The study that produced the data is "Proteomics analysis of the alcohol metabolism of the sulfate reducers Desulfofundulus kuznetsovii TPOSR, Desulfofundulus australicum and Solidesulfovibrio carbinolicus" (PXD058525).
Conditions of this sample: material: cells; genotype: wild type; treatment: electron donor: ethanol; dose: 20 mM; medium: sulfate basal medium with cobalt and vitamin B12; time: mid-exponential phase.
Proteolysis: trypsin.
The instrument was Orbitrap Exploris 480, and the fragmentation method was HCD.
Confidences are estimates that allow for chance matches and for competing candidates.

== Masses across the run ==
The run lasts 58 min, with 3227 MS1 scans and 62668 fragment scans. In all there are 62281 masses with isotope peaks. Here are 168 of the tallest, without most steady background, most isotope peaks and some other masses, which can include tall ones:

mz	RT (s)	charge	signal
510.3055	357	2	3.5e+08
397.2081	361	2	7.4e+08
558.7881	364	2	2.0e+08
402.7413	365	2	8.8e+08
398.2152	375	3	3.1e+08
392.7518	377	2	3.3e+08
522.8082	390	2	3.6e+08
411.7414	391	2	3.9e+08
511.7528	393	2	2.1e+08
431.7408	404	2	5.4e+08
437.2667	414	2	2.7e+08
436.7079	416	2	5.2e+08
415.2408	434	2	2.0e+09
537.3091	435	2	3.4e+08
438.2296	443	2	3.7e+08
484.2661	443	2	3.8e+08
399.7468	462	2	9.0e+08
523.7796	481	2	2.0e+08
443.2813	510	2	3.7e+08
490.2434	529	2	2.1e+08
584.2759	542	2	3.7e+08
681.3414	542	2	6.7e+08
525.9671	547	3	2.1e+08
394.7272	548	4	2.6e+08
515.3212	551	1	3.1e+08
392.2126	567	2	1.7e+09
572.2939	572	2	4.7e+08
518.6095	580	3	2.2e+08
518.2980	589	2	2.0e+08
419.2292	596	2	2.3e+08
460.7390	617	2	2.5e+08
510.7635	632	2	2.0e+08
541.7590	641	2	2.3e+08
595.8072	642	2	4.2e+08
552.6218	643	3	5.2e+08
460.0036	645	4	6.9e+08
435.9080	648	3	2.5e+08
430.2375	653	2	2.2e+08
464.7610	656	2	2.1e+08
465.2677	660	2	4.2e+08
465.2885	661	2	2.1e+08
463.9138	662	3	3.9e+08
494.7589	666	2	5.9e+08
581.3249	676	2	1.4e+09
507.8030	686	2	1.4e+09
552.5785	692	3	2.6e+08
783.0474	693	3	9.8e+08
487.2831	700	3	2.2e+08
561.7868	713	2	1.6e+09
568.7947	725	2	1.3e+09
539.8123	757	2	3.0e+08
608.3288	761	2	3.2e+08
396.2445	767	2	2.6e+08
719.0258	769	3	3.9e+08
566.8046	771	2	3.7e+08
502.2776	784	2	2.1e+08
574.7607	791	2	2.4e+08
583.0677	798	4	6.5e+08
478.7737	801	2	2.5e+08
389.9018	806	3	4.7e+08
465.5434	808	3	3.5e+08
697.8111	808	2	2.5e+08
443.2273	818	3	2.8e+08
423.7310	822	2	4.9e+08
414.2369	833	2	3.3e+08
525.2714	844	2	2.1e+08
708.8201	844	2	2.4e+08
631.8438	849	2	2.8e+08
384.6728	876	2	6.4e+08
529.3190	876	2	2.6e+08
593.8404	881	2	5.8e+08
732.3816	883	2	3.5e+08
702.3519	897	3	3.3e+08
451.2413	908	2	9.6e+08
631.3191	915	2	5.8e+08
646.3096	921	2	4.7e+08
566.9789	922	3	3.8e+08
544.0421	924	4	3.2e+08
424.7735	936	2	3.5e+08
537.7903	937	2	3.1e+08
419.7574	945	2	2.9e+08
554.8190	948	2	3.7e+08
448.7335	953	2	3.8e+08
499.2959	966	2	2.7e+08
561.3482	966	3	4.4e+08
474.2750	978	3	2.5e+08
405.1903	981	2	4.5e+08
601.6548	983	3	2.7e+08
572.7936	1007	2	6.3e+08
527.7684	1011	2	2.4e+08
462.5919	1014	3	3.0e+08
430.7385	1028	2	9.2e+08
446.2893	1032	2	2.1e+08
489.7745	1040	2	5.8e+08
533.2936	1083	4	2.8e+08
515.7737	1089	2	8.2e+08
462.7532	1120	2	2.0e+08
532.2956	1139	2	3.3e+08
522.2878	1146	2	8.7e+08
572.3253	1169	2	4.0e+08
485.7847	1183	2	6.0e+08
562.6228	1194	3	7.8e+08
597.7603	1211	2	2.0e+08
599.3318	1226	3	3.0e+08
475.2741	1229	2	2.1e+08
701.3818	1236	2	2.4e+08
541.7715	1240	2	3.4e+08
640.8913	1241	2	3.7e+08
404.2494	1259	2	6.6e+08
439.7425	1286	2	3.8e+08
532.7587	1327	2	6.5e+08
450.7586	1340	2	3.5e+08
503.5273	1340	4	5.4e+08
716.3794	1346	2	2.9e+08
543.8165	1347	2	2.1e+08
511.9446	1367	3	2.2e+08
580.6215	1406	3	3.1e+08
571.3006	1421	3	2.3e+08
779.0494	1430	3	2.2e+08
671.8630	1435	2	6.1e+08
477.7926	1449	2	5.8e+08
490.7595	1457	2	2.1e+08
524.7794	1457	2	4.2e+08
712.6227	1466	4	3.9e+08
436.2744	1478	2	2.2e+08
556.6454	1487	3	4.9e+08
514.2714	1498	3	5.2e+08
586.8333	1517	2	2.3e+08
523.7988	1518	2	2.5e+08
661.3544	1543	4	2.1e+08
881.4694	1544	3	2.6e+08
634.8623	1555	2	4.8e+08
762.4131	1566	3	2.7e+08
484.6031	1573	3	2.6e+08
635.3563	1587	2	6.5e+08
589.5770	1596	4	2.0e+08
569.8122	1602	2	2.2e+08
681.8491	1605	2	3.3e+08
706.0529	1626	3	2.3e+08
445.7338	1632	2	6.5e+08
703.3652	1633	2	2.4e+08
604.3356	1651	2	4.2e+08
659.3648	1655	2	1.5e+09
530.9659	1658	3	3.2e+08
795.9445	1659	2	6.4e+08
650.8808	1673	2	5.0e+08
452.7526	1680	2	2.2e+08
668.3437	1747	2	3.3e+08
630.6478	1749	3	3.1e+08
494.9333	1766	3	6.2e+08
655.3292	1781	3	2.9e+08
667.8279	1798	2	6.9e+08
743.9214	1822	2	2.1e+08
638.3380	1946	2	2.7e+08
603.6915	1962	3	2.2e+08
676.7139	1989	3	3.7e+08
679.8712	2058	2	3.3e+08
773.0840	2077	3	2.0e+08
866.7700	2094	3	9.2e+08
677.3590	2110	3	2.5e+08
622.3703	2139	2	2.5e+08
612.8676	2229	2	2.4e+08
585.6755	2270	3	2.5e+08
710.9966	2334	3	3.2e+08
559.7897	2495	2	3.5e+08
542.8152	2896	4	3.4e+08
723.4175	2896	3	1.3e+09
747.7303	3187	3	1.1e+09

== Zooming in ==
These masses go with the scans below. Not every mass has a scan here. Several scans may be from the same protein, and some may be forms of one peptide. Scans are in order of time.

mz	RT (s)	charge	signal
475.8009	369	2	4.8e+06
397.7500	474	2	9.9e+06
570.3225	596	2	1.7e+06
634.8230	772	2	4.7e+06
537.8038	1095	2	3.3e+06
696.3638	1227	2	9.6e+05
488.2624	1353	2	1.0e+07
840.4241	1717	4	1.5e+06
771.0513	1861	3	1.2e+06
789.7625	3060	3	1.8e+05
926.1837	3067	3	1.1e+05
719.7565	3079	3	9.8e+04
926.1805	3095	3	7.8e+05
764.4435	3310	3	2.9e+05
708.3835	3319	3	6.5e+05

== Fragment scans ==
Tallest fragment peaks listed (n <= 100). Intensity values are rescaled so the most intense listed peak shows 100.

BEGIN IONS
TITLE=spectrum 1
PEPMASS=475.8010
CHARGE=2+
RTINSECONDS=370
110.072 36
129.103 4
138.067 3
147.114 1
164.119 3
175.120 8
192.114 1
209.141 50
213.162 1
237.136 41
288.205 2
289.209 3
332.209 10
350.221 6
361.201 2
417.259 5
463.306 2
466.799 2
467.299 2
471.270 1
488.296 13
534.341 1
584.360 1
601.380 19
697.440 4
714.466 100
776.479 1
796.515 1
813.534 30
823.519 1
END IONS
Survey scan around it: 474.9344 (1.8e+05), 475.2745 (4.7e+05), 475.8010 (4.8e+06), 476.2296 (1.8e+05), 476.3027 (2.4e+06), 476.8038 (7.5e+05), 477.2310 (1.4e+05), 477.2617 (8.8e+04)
Candidate peptides:
1) HVLLAGGKR (almost certain)
Source protein: Octaprenyl-diphosphate synthase (C3Y92_04065, A0A4P6HYN6, Solidesulfovibrio carbinolicus)
Identified fragments: 110.072: imm(H), 175.120: y1, 209.141: a2, 213.162: internal VL, 237.136: b2, 332.209: b3-H2O, 350.221: b3, 417.259: y4, 463.306: b4, 466.799: parent-H2O²⁺, 467.299: parent-H2O²⁺ iso1, 471.270: y5-NH3, 488.296: y5, 534.341: b5, 584.360: y6-NH3, 601.380: y6, 697.440: y7-NH3, 714.466: y7, 776.479: b8, 796.515: y8-NH3, 813.534: y8

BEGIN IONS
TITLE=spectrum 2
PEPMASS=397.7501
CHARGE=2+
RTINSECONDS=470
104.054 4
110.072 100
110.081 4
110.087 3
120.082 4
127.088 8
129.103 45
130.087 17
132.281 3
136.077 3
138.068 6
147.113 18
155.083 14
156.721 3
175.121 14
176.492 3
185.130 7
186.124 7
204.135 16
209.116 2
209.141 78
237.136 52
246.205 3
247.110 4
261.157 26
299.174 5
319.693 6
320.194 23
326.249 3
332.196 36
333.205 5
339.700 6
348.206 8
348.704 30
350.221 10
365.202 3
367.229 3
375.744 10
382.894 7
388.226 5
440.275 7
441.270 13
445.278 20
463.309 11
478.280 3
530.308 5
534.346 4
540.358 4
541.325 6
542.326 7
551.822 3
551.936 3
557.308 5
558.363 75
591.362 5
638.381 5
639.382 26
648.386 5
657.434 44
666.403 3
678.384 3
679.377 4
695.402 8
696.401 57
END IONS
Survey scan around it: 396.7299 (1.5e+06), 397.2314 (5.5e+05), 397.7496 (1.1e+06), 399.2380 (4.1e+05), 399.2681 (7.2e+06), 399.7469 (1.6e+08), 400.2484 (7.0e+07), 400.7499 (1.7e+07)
Against scan 1, this peptide measures about 156.10 Da lighter. The peaks in common include scan 1's b2, b3, b4 and b5. Moved by the same mass: scan 1's y4 to 261.157 (y3 here), y5 to 332.196 (y4 here), y6 to 445.278 (y5 here), y7 to 558.363 (y6 here), y8 to 657.434 (y7 here).
Candidate peptides:
1) HVLLAGGK (almost certain)
Source protein: Octaprenyl-diphosphate synthase (C3Y92_04065, A0A4P6HYN6, Solidesulfovibrio carbinolicus)
Identified fragments: 110.072: imm(H), 129.103: y1-H2O, 130.087: y1-NH3, 147.113: y1, 185.130: internal LA, 186.124: y2-H2O, 204.135: y2, 209.141: a2, 237.136: b2, 261.157: y3, 299.174: internal LAGG, 332.196: y4, 350.221: b3, 445.278: y5, 463.309: b4, 534.346: b5, 558.363: y6, 591.362: b6, 648.386: b7, 657.434: y7

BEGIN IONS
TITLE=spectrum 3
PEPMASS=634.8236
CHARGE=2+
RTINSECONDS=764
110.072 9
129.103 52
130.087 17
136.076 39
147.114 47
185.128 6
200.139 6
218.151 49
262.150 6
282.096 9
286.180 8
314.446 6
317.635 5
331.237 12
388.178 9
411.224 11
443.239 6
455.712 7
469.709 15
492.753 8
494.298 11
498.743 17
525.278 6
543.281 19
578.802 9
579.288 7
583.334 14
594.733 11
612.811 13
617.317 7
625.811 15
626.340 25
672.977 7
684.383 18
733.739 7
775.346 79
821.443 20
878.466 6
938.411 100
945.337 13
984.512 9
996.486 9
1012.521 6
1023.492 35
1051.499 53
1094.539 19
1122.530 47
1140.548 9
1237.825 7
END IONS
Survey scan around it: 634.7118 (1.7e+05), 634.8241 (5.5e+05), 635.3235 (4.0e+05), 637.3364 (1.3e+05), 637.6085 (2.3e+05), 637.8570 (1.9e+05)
Candidate peptides:
1) TREMAGEYLAK (highly likely)
Source protein: Octaprenyl-diphosphate synthase (C3Y92_04065, A0A4P6HYN6, Solidesulfovibrio carbinolicus)
Identified fragments: 129.103: y1-H2O, 130.087: y1-NH3, 136.076: imm(Y), 147.114: y1, 185.128: internal LA, 200.139: y2-H2O, 218.151: y2, 331.237: y3, 388.178: b7²⁺, 469.709: b8²⁺, 494.298: y4, 775.346: b7, 938.411: b8, 1051.499: b9, 1094.539: a10, 1122.530: b10

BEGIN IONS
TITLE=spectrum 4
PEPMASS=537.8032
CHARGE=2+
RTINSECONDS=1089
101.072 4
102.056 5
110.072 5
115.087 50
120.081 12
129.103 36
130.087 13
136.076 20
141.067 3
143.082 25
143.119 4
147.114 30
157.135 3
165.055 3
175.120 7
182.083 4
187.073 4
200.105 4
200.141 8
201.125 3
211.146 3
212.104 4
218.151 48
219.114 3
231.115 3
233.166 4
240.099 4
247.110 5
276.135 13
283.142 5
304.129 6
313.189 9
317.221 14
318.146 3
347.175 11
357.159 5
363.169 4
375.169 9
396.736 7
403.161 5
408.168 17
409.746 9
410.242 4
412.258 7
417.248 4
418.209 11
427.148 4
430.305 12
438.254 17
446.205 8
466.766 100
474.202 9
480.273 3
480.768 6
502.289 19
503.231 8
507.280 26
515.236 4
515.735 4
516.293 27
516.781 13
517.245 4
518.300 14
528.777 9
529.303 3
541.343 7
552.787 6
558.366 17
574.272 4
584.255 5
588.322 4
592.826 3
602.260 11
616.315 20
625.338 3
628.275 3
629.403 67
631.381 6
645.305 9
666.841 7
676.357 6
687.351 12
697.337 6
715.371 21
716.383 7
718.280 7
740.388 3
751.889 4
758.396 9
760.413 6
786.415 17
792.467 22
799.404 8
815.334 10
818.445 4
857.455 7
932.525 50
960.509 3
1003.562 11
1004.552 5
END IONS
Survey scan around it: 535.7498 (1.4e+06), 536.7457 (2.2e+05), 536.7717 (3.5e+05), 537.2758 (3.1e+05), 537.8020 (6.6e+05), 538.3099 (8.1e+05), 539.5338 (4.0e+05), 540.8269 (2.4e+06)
Candidate peptides: no reliable match

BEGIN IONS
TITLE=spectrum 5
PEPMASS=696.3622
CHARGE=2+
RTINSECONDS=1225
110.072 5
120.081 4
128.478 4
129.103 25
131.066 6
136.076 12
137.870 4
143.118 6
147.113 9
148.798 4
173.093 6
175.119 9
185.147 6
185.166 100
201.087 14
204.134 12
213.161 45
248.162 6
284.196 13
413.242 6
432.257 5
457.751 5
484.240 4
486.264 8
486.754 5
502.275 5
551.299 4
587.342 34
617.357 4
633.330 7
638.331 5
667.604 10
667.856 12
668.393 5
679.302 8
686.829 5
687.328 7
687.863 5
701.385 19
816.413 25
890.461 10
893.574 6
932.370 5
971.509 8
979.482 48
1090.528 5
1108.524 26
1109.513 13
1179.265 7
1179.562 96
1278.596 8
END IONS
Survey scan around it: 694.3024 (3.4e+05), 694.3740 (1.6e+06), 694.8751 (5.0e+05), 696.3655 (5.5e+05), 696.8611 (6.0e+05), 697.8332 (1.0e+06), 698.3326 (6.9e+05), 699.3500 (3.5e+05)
Candidate peptides:
1) LVAEYDNPELTK (almost certain)
Source protein: Octaprenyl-diphosphate synthase (C3Y92_04065, A0A4P6HYN6, Solidesulfovibrio carbinolicus)
Identified fragments: 129.103: y1-H2O, 136.076: imm(Y), 147.113: y1, 173.093: internal AE-CO, 185.166: a2, 201.087: internal AE, 213.161: b2, 248.162: y2, 284.196: b3, 413.242: b4, 587.342: y5, 701.385: y6, 816.413: y7, 979.482: y8, 1108.524: y9, 1179.562: y10

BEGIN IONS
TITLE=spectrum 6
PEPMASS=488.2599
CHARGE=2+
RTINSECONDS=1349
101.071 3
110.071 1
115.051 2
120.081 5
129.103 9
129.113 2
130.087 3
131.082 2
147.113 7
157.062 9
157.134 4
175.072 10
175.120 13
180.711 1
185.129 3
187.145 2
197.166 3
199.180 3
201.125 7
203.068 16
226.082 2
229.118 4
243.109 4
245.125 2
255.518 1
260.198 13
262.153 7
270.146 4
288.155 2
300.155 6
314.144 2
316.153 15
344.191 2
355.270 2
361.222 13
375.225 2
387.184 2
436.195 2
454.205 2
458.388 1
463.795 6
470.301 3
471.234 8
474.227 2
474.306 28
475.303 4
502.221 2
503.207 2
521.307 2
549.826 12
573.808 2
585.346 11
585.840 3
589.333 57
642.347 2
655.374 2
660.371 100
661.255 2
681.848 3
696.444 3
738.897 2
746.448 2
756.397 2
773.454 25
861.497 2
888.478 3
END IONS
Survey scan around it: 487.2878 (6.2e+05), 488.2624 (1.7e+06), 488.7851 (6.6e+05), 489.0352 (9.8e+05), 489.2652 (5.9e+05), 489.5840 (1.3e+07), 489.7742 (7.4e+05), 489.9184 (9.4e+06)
Candidate peptides:
1) SDIADIVSR (almost certain)
Source protein: Octaprenyl-diphosphate synthase (C3Y92_04065, A0A4P6HYN6, Solidesulfovibrio carbinolicus)
Identified fragments: 129.113: imm(R), 157.134: internal IA-CO, 175.072: a2, 175.120: y1, 185.129: internal IA, 201.125: internal DI-CO, 203.068: b2, 229.118: internal DI, 245.125: y2-NH3, 262.153: y2, 288.155: a3, 300.155: internal DIA, 316.153: b3, 344.191: y3-NH3, 361.222: y3, 387.184: b4, 474.306: y4, 502.221: b5, 589.333: y5, 660.371: y6, 773.454: y7, 888.478: y8

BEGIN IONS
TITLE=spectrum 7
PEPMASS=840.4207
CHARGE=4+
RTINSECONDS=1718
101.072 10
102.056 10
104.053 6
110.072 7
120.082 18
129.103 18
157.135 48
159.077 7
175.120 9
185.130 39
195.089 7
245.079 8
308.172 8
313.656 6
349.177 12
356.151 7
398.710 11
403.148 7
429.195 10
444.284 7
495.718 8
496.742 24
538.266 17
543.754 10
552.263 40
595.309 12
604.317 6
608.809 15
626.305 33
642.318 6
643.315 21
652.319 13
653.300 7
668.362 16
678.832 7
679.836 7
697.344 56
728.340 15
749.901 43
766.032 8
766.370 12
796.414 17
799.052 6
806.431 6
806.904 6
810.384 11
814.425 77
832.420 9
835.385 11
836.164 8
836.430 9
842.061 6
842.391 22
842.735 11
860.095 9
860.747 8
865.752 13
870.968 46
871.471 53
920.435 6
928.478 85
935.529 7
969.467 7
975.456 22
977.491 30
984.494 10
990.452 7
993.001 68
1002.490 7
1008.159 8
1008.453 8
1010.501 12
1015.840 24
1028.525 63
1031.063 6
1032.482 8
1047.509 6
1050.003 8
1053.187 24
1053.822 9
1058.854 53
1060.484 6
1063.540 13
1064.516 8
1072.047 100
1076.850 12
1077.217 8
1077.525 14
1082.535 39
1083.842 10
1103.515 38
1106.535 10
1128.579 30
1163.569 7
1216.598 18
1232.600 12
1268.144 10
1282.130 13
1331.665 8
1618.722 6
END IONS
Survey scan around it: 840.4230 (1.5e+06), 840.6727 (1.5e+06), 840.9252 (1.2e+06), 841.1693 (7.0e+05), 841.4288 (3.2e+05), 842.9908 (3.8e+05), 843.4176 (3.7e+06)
Candidate peptides:
1) LAEDFRQDQLSAEDIEYLRGNVVAGGHAER (almost certain)
Source protein: Octaprenyl-diphosphate synthase (C3Y92_04065, A0A4P6HYN6, Solidesulfovibrio carbinolicus)
Identified fragments: 101.072: imm(Q), 102.056: imm(E), 110.072: imm(H), 120.082: imm(F), 157.135: a2, 159.077: internal SA, 175.120: y1, 185.130: b2, 195.089: internal GH, 245.079: internal ED, 313.656: y6²⁺, 349.177: y7²⁺, 398.710: y8²⁺, 403.148: internal SAED, 429.195: b4, 543.754: b9-NH3²⁺, 552.263: b9²⁺, 608.809: b10²⁺, 626.305: y6, 643.315: b11-H2O²⁺, 652.319: b11²⁺, 668.362: y13²⁺, 678.832: b12-H2O²⁺, 697.344: y7, 749.901: y14²⁺, 796.414: y8, 814.425: y15²⁺, 836.164: parent-NH3⁴⁺, 870.968: y16²⁺, 871.471: y16²⁺ iso1, 928.478: y17²⁺, 975.456: b8, 977.491: y26³⁺, 984.494: y18-NH3²⁺, 993.001: y18²⁺, 1015.840: y27³⁺, 1028.525: y19²⁺, 1058.854: y28³⁺, 1060.484: b18-NH3²⁺, 1063.540: y20-NH3²⁺, 1072.047: y20²⁺, 1082.535: y29³⁺, 1103.515: b9, 1128.579: y21²⁺, 1216.598: b10, 1232.600: b21²⁺, 1282.130: b22²⁺, 1331.665: b23²⁺, 1618.722: b14

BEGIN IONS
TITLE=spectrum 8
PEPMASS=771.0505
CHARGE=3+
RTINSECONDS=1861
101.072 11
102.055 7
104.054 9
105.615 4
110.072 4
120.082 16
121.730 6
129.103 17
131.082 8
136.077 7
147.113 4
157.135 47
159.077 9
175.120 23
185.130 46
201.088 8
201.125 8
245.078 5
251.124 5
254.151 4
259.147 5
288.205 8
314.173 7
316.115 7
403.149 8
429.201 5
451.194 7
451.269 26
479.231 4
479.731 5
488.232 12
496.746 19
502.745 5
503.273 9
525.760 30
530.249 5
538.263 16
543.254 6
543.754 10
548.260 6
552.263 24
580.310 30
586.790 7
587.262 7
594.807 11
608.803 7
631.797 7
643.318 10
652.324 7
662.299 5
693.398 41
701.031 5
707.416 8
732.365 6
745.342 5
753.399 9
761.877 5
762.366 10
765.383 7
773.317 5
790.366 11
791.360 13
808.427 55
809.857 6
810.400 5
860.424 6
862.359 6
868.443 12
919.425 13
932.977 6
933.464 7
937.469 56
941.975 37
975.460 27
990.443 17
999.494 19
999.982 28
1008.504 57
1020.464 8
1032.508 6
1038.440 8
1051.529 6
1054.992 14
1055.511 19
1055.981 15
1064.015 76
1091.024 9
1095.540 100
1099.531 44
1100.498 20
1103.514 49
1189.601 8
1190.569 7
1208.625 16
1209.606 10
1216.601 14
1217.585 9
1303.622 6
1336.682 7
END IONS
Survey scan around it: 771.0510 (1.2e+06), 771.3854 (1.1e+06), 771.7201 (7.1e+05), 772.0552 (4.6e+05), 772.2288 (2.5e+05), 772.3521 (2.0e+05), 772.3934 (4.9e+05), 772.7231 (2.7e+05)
Against scan 7, this peptide measures about 1047.52 Da lighter. Recurring here: scan 7's b4, b8, b9, b9²⁺, b10, b10²⁺, b11²⁺ and y1.
Candidate peptides:
1) LAEDFRQDQLSAEDIEYLR (almost certain)
Source protein: Octaprenyl-diphosphate synthase (C3Y92_04065, A0A4P6HYN6, Solidesulfovibrio carbinolicus)
Identified fragments: 101.072: imm(Q), 102.055: imm(E), 120.082: imm(F), 131.082: internal SA-CO, 136.077: imm(Y), 157.135: a2, 159.077: internal SA, 175.120: y1, 185.130: b2, 201.088: internal AE, 201.125: internal LS, 245.078: internal ED, 288.205: y2, 314.173: b3, 316.115: internal AED, 403.149: internal SAED, 429.201: b4, 451.269: y3, 479.231: b8-H2O²⁺, 488.232: b8²⁺, 543.254: b9-H2O²⁺, 543.754: b9-NH3²⁺, 552.263: b9²⁺, 580.310: y4, 608.803: b10²⁺, 643.318: b11-H2O²⁺, 652.324: b11²⁺, 693.398: y5, 732.365: b6, 765.383: parent-NH3³⁺, 808.427: y6, 860.424: b7, 868.443: y14²⁺, 932.977: y15-H2O²⁺, 933.464: y15-NH3²⁺, 937.469: y7, 941.975: y15²⁺, 975.460: b8, 999.494: y16²⁺, 1008.504: y8, 1054.992: y17-H2O²⁺, 1064.015: y17²⁺, 1091.024: y18-NH3²⁺, 1095.540: y9, 1099.531: y18²⁺, 1103.514: b9, 1208.625: y10, 1216.601: b10, 1303.622: b11, 1336.682: y11

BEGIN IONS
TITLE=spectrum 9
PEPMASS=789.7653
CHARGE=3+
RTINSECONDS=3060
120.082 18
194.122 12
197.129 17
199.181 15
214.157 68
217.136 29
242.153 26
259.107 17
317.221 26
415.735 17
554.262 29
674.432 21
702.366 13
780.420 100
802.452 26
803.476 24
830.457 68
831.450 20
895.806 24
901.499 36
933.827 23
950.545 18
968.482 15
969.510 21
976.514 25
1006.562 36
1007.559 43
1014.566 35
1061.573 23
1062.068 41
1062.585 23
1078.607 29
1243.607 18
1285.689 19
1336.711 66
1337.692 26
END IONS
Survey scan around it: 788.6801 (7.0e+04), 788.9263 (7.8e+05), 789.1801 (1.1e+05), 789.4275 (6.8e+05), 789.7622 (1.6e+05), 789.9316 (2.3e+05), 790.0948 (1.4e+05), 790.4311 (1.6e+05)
Candidate peptides:
1) FPPSPEAELIGDVLAPMLARDK selected as M+1 (highly likely)
Source protein: Octaprenyl-diphosphate synthase (C3Y92_04065, A0A4P6HYN6, Solidesulfovibrio carbinolicus)
Identified fragments: 120.082: imm(F), 217.136: a2, 415.735: y7²⁺, 830.457: y7, 901.499: y8, 968.482: b9, 969.510: y18²⁺, 1014.566: y9, 1061.573: y20²⁺, 1062.068: y20²⁺ iso1, 1285.689: y12

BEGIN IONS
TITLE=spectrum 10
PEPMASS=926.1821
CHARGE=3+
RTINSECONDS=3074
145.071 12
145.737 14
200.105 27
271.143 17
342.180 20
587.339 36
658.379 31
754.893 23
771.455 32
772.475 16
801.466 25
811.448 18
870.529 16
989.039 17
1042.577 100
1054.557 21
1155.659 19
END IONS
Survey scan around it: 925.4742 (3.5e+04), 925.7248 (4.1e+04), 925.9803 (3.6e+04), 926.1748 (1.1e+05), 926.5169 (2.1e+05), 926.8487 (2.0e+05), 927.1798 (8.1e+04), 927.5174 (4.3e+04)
Candidate peptides:
1) AQAALAKFPPSPEAELIGDVLAPMLAR (highly likely)
Source protein: Octaprenyl-diphosphate synthase (C3Y92_04065, A0A4P6HYN6, Solidesulfovibrio carbinolicus)
Identified fragments: 200.105: b2, 271.143: b3, 342.180: b4, 587.339: y5, 658.379: y6, 754.893: b15²⁺, 771.455: y7, 801.466: b8, 811.448: b16²⁺, 870.529: y8, 1042.577: y10, 1155.659: y11

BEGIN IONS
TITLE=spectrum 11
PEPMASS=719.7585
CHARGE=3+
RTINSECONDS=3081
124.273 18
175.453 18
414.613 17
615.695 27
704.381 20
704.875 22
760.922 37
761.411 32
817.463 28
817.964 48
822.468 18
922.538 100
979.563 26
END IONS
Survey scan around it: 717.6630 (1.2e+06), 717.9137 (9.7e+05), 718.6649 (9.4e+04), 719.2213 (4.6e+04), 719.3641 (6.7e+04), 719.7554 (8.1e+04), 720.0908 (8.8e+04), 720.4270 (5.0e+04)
Candidate peptides:
1) VTLPLLLYLQGLPFEERR (about even)
Source protein: Octaprenyl-diphosphate synthase (C3Y92_04065, A0A4P6HYN6, Solidesulfovibrio carbinolicus), if the peptide is right
Identified fragments: 704.381: y11²⁺, 760.922: y12²⁺, 817.463: y13²⁺, 817.964: y13²⁺ iso1, 922.538: y15²⁺

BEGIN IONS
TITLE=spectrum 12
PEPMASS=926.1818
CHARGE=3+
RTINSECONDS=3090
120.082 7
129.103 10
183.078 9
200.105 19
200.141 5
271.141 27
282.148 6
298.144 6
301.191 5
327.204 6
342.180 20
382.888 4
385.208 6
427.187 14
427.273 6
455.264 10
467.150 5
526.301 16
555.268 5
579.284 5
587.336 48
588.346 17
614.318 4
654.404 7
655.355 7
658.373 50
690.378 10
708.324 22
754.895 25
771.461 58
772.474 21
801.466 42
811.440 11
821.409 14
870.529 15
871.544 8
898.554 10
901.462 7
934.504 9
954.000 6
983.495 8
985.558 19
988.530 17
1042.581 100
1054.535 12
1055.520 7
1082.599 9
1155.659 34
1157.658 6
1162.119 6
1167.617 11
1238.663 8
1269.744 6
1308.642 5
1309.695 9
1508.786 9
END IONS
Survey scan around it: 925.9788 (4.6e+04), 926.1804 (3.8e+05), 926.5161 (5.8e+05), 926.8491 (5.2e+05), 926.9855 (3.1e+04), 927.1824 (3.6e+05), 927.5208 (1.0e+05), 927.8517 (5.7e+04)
The same precursor as scan 10 and at about the same time. Shared peaks include that scan's b15²⁺, b16²⁺, y5, y6, y7, y8, y10 and y11.
Candidate peptides:
1) AQAALAKFPPSPEAELIGDVLAPMLAR (almost certain)
Source protein: Octaprenyl-diphosphate synthase (C3Y92_04065, A0A4P6HYN6, Solidesulfovibrio carbinolicus)
Identified fragments: 120.082: imm(F), 183.078: b2-NH3, 200.105: b2, 200.141: internal AK, 271.141: b3, 282.148: internal PPS, 298.144: internal PEA, 327.204: internal AALA, 342.180: b4, 385.208: internal IGDV, 427.187: internal PEAE, 455.264: b5, 526.301: b6, 579.284: internal PPSPEA, 587.336: y5, 654.404: b7, 658.373: y6, 690.378: b14²⁺, 754.895: b15²⁺, 771.461: y7, 801.466: b8, 811.440: b16²⁺, 870.529: y8, 954.000: b19²⁺, 985.558: y9, 988.530: y19²⁺, 1042.581: y10, 1082.599: b11, 1155.659: y11, 1508.786: b15

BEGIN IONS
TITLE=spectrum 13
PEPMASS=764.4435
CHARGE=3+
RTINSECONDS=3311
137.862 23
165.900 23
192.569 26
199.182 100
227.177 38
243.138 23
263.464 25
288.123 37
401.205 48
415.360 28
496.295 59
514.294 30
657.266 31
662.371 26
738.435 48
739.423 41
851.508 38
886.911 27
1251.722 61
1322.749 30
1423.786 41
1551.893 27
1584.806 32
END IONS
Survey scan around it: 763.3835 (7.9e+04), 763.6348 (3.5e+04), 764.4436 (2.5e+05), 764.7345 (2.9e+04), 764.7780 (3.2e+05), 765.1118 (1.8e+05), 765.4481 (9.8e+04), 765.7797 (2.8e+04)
Candidate peptides:
1) LLSEALLQTATGEILEIAHLR (highly likely)
Source protein: Octaprenyl-diphosphate synthase (C3Y92_04065, A0A4P6HYN6, Solidesulfovibrio carbinolicus)
Identified fragments: 199.182: a2, 227.177: b2, 288.123: internal SEA, 401.205: internal LSEA, 496.295: y4, 514.294: b5, 738.435: y6, 851.508: y7, 1251.722: y11, 1322.749: y12, 1423.786: y13

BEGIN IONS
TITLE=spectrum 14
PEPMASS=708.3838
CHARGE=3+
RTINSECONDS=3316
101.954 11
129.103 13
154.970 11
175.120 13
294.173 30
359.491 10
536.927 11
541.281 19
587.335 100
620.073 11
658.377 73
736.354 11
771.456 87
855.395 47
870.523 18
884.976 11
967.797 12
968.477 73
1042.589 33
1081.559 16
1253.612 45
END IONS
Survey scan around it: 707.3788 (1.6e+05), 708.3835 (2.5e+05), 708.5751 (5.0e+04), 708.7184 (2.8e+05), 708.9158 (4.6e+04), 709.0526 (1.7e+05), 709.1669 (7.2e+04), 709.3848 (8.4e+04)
Relative to scan 12, the neutral mass is about 653.39 Da lighter. The peaks in common include that scan's y5, y6, y7, y8 and y10. Moved by the same mass: scan 12's b15 to 855.395 (b8 here).
Candidate peptides:
1) FPPSPEAELIGDVLAPMLAR (highly likely)
Source protein: Octaprenyl-diphosphate synthase (C3Y92_04065, A0A4P6HYN6, Solidesulfovibrio carbinolicus)
Identified fragments: 175.120: y1, 294.173: y5²⁺, 587.335: y5, 658.377: y6, 771.456: y7, 855.395: b8, 870.523: y8, 968.477: b9, 1042.589: y10, 1081.559: b10, 1253.612: b12

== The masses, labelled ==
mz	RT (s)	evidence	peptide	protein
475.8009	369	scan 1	HVLLAGGKR	Octaprenyl-diphosphate synthase (A0A4P6HYN6)
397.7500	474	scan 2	HVLLAGGK	Octaprenyl-diphosphate synthase (A0A4P6HYN6)
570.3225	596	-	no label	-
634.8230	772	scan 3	TREMAGEYLAK	Octaprenyl-diphosphate synthase (A0A4P6HYN6)
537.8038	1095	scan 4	no label	-
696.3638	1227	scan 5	LVAEYDNPELTK	Octaprenyl-diphosphate synthase (A0A4P6HYN6)
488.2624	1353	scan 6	SDIADIVSR	Octaprenyl-diphosphate synthase (A0A4P6HYN6)
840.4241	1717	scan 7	LAEDFRQDQLSAEDIEYLRGNVVAGGHAER	Octaprenyl-diphosphate synthase (A0A4P6HYN6)
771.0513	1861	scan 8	LAEDFRQDQLSAEDIEYLR	Octaprenyl-diphosphate synthase (A0A4P6HYN6)
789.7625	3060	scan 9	FPPSPEAELIGDVLAPMLARDK selected as M+1	Octaprenyl-diphosphate synthase (A0A4P6HYN6)
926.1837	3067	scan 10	AQAALAKFPPSPEAELIGDVLAPMLAR	Octaprenyl-diphosphate synthase (A0A4P6HYN6)
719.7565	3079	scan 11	VTLPLLLYLQGLPFEERR (uncertain)	Octaprenyl-diphosphate synthase (A0A4P6HYN6), if the peptide is right
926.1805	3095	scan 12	AQAALAKFPPSPEAELIGDVLAPMLAR	Octaprenyl-diphosphate synthase (A0A4P6HYN6)
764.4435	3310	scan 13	LLSEALLQTATGEILEIAHLR	Octaprenyl-diphosphate synthase (A0A4P6HYN6)
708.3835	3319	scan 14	FPPSPEAELIGDVLAPMLAR	Octaprenyl-diphosphate synthase (A0A4P6HYN6)

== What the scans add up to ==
- Scans 1, 2, 3, 5, 6, 7, 8, 9, 10, 12, 13 and 14: 11 peptides of Octaprenyl-diphosphate synthase (C3Y92_04065, A0A4P6HYN6, Solidesulfovibrio carbinolicus). These scans cover residues 2-10, 36-44, 120-152 and 253-322 of its 322 residues. Scan 11 may belong here too.